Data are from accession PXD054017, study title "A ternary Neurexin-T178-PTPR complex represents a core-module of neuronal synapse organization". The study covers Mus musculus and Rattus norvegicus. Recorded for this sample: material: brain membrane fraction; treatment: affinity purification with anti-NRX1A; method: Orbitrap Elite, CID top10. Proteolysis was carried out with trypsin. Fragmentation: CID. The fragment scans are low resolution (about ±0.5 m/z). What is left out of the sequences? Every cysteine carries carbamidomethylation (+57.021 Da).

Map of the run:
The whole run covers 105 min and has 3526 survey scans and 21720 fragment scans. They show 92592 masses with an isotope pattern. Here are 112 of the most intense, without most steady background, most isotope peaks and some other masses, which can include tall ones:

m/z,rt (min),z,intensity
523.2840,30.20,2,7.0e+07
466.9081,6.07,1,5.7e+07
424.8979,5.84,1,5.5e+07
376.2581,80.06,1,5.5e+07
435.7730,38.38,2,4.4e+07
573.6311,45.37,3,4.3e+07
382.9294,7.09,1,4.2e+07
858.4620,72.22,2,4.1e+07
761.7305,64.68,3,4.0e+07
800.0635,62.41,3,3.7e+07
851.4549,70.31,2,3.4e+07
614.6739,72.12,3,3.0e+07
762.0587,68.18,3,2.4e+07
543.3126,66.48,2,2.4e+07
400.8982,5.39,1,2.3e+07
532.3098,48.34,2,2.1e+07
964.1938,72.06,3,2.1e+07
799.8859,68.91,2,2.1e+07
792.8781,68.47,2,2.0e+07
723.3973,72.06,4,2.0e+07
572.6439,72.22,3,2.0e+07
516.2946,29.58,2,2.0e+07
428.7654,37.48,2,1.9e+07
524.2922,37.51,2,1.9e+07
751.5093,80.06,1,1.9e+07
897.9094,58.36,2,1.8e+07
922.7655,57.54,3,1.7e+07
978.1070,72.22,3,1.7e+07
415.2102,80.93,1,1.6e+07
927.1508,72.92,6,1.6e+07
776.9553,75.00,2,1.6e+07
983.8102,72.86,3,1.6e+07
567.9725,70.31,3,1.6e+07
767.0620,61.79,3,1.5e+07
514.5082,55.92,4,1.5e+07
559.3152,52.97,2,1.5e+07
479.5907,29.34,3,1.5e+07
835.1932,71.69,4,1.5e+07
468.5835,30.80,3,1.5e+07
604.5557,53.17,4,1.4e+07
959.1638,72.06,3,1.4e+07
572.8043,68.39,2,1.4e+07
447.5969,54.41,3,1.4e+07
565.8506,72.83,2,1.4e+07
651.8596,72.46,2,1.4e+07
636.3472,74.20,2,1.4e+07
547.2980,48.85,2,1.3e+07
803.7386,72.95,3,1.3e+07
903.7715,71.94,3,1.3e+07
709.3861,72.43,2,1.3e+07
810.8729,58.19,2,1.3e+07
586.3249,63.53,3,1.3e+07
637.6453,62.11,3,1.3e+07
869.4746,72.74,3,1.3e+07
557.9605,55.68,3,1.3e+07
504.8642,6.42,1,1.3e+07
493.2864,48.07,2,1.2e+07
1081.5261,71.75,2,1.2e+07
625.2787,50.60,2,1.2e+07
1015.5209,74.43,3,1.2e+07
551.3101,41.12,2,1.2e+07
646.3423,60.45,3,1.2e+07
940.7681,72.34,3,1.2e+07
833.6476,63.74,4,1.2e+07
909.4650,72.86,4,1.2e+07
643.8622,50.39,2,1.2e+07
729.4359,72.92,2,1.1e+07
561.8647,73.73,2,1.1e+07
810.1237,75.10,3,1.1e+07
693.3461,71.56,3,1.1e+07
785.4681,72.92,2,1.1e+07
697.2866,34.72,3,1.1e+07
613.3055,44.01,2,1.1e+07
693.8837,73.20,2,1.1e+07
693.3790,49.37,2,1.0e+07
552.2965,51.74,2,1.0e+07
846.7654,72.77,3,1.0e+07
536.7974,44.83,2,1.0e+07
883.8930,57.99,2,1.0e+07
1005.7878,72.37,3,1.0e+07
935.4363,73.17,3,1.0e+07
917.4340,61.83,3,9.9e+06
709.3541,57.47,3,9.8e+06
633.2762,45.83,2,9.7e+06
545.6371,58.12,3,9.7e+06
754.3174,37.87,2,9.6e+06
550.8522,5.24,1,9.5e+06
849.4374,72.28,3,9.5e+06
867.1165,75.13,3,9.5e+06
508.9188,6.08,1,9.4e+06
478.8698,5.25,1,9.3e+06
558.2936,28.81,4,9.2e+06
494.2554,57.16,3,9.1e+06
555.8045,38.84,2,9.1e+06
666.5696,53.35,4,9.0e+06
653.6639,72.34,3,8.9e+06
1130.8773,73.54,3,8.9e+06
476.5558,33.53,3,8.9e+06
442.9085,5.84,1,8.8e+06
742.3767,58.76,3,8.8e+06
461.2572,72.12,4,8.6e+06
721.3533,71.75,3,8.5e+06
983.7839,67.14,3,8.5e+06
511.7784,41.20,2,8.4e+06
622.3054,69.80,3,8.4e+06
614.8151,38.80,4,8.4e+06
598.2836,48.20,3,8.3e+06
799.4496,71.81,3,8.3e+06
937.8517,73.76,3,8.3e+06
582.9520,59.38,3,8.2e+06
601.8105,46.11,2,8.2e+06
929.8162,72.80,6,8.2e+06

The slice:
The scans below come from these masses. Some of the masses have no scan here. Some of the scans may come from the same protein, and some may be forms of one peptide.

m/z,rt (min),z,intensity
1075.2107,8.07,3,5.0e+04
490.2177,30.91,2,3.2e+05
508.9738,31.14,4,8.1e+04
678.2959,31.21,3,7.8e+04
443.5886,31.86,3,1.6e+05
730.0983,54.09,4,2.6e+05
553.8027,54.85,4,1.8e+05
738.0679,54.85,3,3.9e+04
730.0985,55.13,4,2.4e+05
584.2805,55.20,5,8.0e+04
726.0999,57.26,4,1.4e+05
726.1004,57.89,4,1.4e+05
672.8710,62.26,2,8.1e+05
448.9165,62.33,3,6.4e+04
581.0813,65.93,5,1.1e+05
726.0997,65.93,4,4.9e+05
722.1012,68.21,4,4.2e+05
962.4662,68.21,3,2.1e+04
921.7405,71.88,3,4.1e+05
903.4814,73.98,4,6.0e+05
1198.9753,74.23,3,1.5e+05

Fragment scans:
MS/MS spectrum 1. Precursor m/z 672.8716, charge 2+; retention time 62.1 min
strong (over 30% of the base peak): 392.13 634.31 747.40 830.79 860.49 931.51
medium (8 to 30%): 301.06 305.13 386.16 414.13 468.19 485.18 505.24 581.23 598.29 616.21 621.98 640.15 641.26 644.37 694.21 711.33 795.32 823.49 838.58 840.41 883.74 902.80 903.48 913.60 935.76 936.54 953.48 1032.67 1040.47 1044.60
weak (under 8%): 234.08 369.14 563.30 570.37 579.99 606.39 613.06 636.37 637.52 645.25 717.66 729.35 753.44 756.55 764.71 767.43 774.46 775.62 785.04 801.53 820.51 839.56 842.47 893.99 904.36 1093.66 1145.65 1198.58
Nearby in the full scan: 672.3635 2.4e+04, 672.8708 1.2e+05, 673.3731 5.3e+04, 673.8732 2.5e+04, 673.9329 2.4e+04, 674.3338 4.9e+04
Likeliest peptide: DANIALLELSASK
Reliability: 99%
What each peak is: y9+ (931.51); y7+ (747.40); y8+ (860.49); y6+ (634.31); y4+ (392.13); b9+ (953.48); b6+ (598.29); b10+ (1040.47); b6-NH3+ (581.23); b7+ (711.33); b4+ (414.13); y5+ (505.24); y3+ (305.13); b3+ (301.06); a4+ (386.16); b9-NH3+ (936.54); b5+ (485.18); b5-NH3+ (468.19); y6-H2O+ (616.21); b8+ (840.41); y10+ (1044.60); b11-H2O+ (1093.66); y11++ (579.99); y2+ (234.08); a6+ (570.37); y8-H2O+ (842.47); b12+ (1198.58); y7-H2O+ (729.35)

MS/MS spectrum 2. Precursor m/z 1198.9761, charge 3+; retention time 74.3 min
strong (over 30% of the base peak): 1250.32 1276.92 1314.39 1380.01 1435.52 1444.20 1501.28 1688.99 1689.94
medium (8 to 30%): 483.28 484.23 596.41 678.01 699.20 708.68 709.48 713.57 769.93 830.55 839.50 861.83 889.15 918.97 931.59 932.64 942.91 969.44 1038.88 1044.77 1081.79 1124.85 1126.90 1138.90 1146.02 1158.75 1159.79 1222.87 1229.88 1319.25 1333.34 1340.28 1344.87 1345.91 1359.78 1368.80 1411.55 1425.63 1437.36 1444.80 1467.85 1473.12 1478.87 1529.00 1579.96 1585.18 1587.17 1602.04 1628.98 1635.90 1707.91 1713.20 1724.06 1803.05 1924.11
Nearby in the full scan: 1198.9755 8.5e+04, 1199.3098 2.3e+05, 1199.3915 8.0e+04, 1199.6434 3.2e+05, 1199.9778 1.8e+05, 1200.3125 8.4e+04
Likeliest peptide: [Gln->pyro-Glu]-QLEEILEMKQEALLAAISEKDANIALLELSASK
Reliability: 99%
What each peak is: y16+ isotope (1689.94); y27++ (1444.20); y16+ (1688.99); b4+ (483.28); y13+ (1344.87); y9+ (931.59); b12+ (1425.63); b13++ (769.93); b5+ (596.41); b12++ (713.57); b6+ (709.48); y12+ (1229.88); y15+ (1602.04); y13+ isotope (1345.91); y10+ (1044.77); b8+ (969.44); b11++ (678.01); y11+ (1158.75)

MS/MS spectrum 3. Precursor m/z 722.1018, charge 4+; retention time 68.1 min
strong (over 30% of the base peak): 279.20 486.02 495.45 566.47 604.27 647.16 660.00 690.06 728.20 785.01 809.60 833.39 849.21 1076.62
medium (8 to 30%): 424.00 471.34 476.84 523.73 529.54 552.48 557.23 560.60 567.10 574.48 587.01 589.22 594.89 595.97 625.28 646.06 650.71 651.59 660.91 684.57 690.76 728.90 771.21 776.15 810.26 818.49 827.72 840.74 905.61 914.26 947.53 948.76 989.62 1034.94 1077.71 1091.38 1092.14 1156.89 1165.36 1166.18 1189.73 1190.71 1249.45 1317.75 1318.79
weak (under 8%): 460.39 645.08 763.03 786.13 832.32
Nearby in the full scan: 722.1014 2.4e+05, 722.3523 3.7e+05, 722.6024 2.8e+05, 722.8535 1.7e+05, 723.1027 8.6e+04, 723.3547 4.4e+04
Likeliest peptide: RREDSMVDNSQHLQIEELMNALEK
Reliability: 99%
What each peak is: b11++ (660.00); b12+++ (486.02); b8++ (495.45); b17+++ (690.06); b15+++ (604.27); b16+++ (647.16); b21+++ (833.39); b4++ (279.20); b14++ (849.21); y9+ (1076.62); y8+ (947.53); y20++ (1165.36); y10+ (1189.73); y7+ (818.49); b4+ (557.23); y11+ (1317.75); b18++ (1091.38); y9+ isotope (1077.71); y10+ isotope (1190.71); b21++ (1249.45); b9++ (552.48); b8+ (989.62); b15++ (905.61); y5+ (574.48); y11+ isotope (1318.79); y4+ (460.39)

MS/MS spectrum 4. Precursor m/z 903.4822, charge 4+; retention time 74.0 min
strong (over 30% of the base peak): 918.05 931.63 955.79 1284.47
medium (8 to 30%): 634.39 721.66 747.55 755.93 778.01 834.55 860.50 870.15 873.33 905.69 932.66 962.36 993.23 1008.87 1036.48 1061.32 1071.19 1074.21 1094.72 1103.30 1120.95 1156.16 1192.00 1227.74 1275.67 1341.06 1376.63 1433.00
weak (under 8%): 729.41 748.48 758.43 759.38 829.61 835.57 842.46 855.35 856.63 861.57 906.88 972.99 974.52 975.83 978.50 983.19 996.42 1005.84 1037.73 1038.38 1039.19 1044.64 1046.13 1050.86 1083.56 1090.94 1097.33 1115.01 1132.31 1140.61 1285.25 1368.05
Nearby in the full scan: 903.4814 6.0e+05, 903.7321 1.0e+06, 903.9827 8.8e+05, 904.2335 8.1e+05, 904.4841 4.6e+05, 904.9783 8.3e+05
Against scan 2, the neutral mass is about 15.99 Da heavier. Recurring here: that scan's y9+ and y10+. Moved by the same mass, divided by the ion's charge: scan 2's b12++ to 721.66, b13++ to 778.01.
Likeliest peptide: [Gln->pyro-Glu]-QLEEILEM[Oxidation]KQEALLAAISEKDANIALLELSASK
Reliability: 99%
What each peak is: b23++ (1284.47); b25+++ (918.05); y9+ (931.63); b26+++ (955.79); y8+ (860.50); b17++ (962.36); y6+ (634.39); y7+ (747.55); b30+++ (1103.30); b14++ (834.55); b29+++ (1074.21); b15++ (870.15); b21++ (1192.00); b12++ (721.66); b24++ (1341.06); b26++ (1433.00); b25++ (1376.63); y9+ isotope (932.66); b13++ (778.01); b16++ (905.69); b28+++ (1036.48); b19-H2O++ (1061.32); y8-H2O+ (842.46); y10+ (1044.64); y8+ isotope (861.57); y7-H2O+ (729.41); y7+ isotope (748.48)

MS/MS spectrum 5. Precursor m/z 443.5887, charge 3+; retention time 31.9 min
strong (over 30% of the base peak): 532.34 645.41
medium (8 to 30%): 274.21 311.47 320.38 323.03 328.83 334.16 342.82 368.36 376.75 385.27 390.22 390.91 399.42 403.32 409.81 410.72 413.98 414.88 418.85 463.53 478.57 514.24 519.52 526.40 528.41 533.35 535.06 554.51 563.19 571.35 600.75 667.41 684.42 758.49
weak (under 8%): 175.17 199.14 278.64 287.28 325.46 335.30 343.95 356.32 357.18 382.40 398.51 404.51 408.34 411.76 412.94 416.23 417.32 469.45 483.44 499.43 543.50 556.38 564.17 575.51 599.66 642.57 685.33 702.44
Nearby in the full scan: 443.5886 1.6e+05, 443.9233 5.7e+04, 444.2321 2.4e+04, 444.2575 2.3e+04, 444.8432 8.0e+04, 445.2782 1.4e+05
Likeliest peptide: KKN[Deamidated]AQLLEEVR
Reliability: 75%
Competing matches: KKNAQ[Deamidated]LLEEVR - 20%
Positional isomers that this scan does not fully resolve.
What each peak is (best match): y4+ (532.34); y5+ (645.41); y3-H2O+ (385.27); y3+ (403.32); b7++ (399.42); b6+ (684.42); y2+ (274.21); b6++ (342.82); y4+ isotope (533.35); b5+ (571.35); b9-H2O++ (519.52); y6+ (758.49); b6+ isotope (685.33); y3+ isotope (404.51); y1+ (175.17)

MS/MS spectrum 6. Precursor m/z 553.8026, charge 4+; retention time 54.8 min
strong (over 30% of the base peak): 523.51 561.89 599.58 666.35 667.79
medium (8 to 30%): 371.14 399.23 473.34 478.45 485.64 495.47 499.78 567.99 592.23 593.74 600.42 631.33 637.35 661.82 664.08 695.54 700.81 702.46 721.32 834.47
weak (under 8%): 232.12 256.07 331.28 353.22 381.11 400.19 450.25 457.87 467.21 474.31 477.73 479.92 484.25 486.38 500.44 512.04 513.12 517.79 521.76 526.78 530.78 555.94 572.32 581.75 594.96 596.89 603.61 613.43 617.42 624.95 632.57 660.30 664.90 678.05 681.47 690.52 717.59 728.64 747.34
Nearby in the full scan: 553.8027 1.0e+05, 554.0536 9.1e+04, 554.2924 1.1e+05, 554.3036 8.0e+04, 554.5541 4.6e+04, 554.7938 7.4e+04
Likeliest peptide: ESSLIDLKEHASSLASAGLKR
Reliability: 99%
What each peak is: y12++ or y17+++ (599.58); y15+++ (523.51); y16+++ (561.89); y19+++ (666.35); b4-H2O+ or y3-NH3+ (399.23); y10++ (495.47); y18+++ or b19+++ (637.35); y13++ (664.08); b10-H2O++ (567.99); y4+ (473.34); y6+ (631.33); y7+ (702.46); y11++ (530.78); y6-H2O+ (613.43)

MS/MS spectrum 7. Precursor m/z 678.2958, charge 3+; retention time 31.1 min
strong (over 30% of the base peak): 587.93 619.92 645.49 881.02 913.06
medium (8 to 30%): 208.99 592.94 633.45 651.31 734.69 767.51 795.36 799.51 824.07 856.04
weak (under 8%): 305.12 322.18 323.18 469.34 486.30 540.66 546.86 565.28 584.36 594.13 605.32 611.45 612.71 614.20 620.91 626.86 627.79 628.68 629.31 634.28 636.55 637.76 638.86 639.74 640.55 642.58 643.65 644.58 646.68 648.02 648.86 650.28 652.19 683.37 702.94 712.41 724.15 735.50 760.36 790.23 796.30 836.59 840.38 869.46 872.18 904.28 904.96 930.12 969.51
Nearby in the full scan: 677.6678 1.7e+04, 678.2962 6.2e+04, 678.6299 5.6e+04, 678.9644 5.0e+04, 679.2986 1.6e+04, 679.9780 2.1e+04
Likeliest peptide: AHNIEDDSRM[Oxidation]NPEFADR
Reliability: 99%
What each peak is: y15++ (913.06); y10++ (619.92); y14++ (856.04); y13++ (799.51); y12++ (734.69); b7+ (795.36); b2+ (208.99); b5+ (565.28); b3+ (323.18); b7+ isotope (796.30); b3-H2O+ (305.12)

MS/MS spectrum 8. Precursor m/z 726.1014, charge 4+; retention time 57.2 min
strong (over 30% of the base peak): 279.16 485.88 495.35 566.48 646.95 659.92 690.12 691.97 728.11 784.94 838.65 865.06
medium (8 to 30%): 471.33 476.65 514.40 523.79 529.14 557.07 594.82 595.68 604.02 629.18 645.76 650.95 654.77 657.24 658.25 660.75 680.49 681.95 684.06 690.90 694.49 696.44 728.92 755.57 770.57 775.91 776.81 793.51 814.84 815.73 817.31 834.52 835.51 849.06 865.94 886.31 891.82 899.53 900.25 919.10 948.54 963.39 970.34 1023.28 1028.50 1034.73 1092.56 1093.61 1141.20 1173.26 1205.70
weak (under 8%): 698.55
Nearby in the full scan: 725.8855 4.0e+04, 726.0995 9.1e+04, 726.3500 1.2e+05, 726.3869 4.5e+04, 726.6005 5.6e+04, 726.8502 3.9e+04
Against scan 3, this peptide measures about 16.00 Da heavier. The peaks in common include that scan's b4++, b8++, b11++, b14++ and b17+++. Shifted by that mass, divided by the ion's charge: scan 3's b21+++ to 838.65, y7+ to 834.52, y8+ to 963.39, y9+ to 1092.56, y10+ to 1205.70.
Likeliest peptide: RREDSMVDNSQHLQIEELM[Oxidation]NALEK
Reliability: 99%
What each peak is: b11++ (659.92); b14+++ (566.48); b8++ (495.35); b17+++ (690.12); b4++ (279.16); b13++ (784.94); b18+++ or b12++ (728.11); b21+++ (838.65); b14++ (849.06); y20++ (1173.26); y7+ (834.52); y10+ (1205.70); b17++ (1034.73); y9+ (1092.56); b16++ (970.34); y15++ (900.25); y9+ isotope (1093.61); y8+ (963.39); y7+ isotope (835.51)

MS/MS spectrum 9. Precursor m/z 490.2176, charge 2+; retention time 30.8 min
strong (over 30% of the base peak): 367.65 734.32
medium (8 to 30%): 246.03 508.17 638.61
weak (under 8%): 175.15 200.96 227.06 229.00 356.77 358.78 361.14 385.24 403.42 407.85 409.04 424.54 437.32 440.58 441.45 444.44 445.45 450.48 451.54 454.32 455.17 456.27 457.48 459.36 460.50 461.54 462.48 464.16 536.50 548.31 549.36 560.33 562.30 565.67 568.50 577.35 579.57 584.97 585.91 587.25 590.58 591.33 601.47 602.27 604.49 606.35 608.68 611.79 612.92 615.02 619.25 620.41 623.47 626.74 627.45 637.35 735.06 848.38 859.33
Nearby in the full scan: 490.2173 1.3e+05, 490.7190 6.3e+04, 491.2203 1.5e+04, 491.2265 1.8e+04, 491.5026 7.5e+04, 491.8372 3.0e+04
Likeliest peptide: MNPEFADR
Reliability: 99%
What each peak is: y6+ (734.32); y6++ (367.65); b2+ (246.03); y4+ (508.17); b2-NH3+ (229.00); y3+ (361.14); y5+ (637.35); b4-NH3+ (455.17); y7+ (848.38)

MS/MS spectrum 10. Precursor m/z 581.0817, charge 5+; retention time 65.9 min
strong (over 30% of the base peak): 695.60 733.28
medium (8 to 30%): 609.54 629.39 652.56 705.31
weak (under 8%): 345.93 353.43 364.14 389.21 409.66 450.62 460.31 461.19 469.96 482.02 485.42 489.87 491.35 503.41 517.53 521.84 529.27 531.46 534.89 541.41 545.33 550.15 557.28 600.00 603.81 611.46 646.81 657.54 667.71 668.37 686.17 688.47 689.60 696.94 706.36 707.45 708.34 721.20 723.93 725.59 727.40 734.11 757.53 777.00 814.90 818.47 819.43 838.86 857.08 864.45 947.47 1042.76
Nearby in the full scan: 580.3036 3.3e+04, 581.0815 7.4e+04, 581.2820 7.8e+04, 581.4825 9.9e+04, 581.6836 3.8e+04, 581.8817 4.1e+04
Compared with scan 3, this peptide measures about 15.99 Da heavier. The peaks in common include that scan's y4+, y7+ and y8+. Shifted by that mass, divided by the ion's charge: scan 3's b8++ to 503.41, b15+++ to 609.54, b16+++ to 652.56, b17+++ to 695.60.
Likeliest peptide: RREDSM[Oxidation]VDNSQHLQIEELMNALEK
Reliability: 99%
What each peak is: b17+++ (695.60); b18+++ (733.28); b15+++ (609.54); b16+++ (652.56); y6+ (705.31); y6+ isotope (706.36); y8+ (947.47); b17++ (1042.76); y7+ (818.47); b8++ (503.41); y3+ (389.21); y4+ (460.31); y7+ isotope (819.43)

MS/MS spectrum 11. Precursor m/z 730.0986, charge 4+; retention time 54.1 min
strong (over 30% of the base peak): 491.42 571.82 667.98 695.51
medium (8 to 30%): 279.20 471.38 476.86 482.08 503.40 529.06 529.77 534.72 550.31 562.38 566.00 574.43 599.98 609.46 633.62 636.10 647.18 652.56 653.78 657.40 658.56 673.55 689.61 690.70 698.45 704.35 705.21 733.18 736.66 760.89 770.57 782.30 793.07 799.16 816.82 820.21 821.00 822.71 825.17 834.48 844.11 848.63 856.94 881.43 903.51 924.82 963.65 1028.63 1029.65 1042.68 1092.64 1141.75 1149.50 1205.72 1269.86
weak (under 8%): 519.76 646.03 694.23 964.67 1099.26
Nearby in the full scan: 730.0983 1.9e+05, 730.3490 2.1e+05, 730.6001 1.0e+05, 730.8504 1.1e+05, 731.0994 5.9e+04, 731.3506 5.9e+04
Compared with scan 8, this peptide measures about 15.99 Da heavier. Shared peaks include scan 8's y7+, y8+, y9+ and y10+. Moved by the same mass, divided by the ion's charge: scan 8's b8++ to 503.40, b11++ to 667.98, b17++ to 1042.68, b17+++ to 695.51, b21+++ to 844.11.
Likeliest peptide: RREDSM[Oxidation]VDNSQHLQIEELM[Oxidation]NALEK
Reliability: 99%
What each peak is: b11++ (667.98); b12+++ (491.42); b17+++ (695.51); b8++ (503.40); b12++ (736.66); b21+++ (844.11); y8+ (963.65); y9+ (1092.64); y10+ (1205.72); y7+ (834.48); b17++ (1042.68); b14++ or y14++ (856.94); y5+ (574.43); b18++ (1099.26); y8+ isotope (964.67)

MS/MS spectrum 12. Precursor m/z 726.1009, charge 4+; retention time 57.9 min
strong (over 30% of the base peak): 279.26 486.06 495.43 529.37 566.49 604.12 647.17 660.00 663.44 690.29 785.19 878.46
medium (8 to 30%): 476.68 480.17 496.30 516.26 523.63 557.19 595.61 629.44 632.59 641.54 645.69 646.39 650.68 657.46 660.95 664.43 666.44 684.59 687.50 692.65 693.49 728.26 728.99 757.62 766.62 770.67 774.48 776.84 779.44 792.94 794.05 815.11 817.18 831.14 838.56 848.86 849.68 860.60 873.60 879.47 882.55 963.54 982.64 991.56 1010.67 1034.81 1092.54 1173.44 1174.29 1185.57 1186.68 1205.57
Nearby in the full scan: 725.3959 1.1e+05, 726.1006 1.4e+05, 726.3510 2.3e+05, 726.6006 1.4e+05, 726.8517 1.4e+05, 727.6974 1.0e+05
Same precursor as scan 8. The peaks in common include that scan's b13++, b14++, b14+++, b17++, b17+++, y8+, y9+ and y10+.
Likeliest peptide: RREDSMVDNSQHLQIEELM[Oxidation]NALEK
Reliability: 99%
What each peak is: b14+++ (566.49); b11++ (660.00); b12+++ (486.06); b17+++ (690.29); b8++ (495.43); b15+++ (604.12); b16+++ (647.17); b13++ (785.19); b4++ (279.26); y9+ (1092.54); b4+ (557.19); y10+ (1205.57); y20++ or b10-NH3+ (1173.44); b12++ (728.26); b14++ (848.86); b17++ (1034.81); y8+ (963.54)

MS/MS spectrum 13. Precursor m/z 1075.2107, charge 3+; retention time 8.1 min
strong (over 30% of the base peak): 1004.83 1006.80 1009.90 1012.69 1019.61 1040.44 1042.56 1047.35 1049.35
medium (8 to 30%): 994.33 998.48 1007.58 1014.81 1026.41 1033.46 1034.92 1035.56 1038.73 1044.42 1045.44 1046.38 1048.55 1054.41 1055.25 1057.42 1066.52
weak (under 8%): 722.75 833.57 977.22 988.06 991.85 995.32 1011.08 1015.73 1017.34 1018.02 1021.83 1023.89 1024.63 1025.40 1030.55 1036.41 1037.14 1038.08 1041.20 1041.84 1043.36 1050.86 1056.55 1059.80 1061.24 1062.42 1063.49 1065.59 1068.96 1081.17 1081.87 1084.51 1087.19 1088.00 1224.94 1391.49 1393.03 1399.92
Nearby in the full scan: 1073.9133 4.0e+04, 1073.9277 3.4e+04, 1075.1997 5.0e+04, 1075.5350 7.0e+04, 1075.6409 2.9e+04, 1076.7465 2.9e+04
Likeliest peptide: unassigned

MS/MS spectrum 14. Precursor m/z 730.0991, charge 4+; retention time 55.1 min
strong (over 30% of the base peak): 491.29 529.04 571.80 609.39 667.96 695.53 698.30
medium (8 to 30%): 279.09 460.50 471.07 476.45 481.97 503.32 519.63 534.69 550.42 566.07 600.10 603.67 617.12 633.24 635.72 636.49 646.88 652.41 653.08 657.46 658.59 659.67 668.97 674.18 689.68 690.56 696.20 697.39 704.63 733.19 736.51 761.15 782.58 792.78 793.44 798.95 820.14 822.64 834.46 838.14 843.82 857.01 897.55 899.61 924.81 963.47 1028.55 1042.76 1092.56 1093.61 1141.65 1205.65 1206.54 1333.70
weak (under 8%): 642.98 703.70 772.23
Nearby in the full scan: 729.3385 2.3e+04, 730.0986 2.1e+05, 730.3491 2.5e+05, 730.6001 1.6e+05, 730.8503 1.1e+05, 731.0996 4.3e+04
Same precursor as scan 11. Shared peaks include that scan's b12++, b12+++, b17++, b17+++, y7+, y8+, y9+ and y10+.
Likeliest peptide: RREDSM[Oxidation]VDNSQHLQIEELM[Oxidation]NALEK
Reliability: 99%
What each peak is: b14+++ (571.80); b11++ (667.96); b12+++ (491.29); b17+++ (695.53); b13+++ or y13+++ (529.04); b15+++ (609.39); b12++ (736.51); y9+ (1092.56); b8++ (503.32); y8+ (963.47); b13++ or y13++ (792.78); y7+ (834.46); y10+ (1205.65); y9+ isotope (1093.61); y11+ (1333.70); b18+++ (733.19); b17++ (1042.76); y18-H2O+++ (703.70)

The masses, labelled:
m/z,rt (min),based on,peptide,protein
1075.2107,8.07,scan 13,unknown,-
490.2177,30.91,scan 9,MNPEFADR,Erc2
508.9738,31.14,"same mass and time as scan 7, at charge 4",AHNIEDDSRM[Oxidation]NPEFADR,Erc2
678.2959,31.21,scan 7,AHNIEDDSRM[Oxidation]NPEFADR,Erc2
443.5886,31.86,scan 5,KKN[Deamidated]AQLLEEVR (site uncertain),Erc2
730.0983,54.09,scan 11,RREDSM[Oxidation]VDNSQHLQIEELM[Oxidation]NALEK,Erc2
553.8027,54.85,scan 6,ESSLIDLKEHASSLASAGLKR,Erc2
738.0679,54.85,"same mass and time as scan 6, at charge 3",ESSLIDLKEHASSLASAGLKR,Erc2
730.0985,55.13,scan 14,RREDSM[Oxidation]VDNSQHLQIEELM[Oxidation]NALEK,Erc2
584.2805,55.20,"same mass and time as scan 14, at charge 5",RREDSM[Oxidation]VDNSQHLQIEELM[Oxidation]NALEK,Erc2
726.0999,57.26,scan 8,RREDSMVDNSQHLQIEELM[Oxidation]NALEK,Erc2
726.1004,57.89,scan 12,RREDSMVDNSQHLQIEELM[Oxidation]NALEK,Erc2
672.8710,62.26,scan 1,DANIALLELSASK,Erc2
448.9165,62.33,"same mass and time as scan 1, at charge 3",DANIALLELSASK,Erc2
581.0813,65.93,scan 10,RREDSM[Oxidation]VDNSQHLQIEELMNALEK,Erc2
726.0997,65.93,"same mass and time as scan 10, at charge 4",RREDSM[Oxidation]VDNSQHLQIEELMNALEK,Erc2
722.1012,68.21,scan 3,RREDSMVDNSQHLQIEELMNALEK,Erc2
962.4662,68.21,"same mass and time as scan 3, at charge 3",RREDSMVDNSQHLQIEELMNALEK,Erc2
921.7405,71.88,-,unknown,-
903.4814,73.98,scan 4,[Gln->pyro-Glu]-QLEEILEM[Oxidation]KQEALLAAISEKDANIALLELSASK,Erc2
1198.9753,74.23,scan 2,[Gln->pyro-Glu]-QLEEILEMKQEALLAAISEKDANIALLELSASK,Erc2

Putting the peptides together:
- Scans 1, 2, 3, 4, 5, 6, 7, 8, 9, 10, 11, 12 and 14: 7 peptides of ERC protein 2 (Erc2, Q6PH08). These scans cover residues 640-660, 688-704, 777-811 and 847-879 of its 957 residues.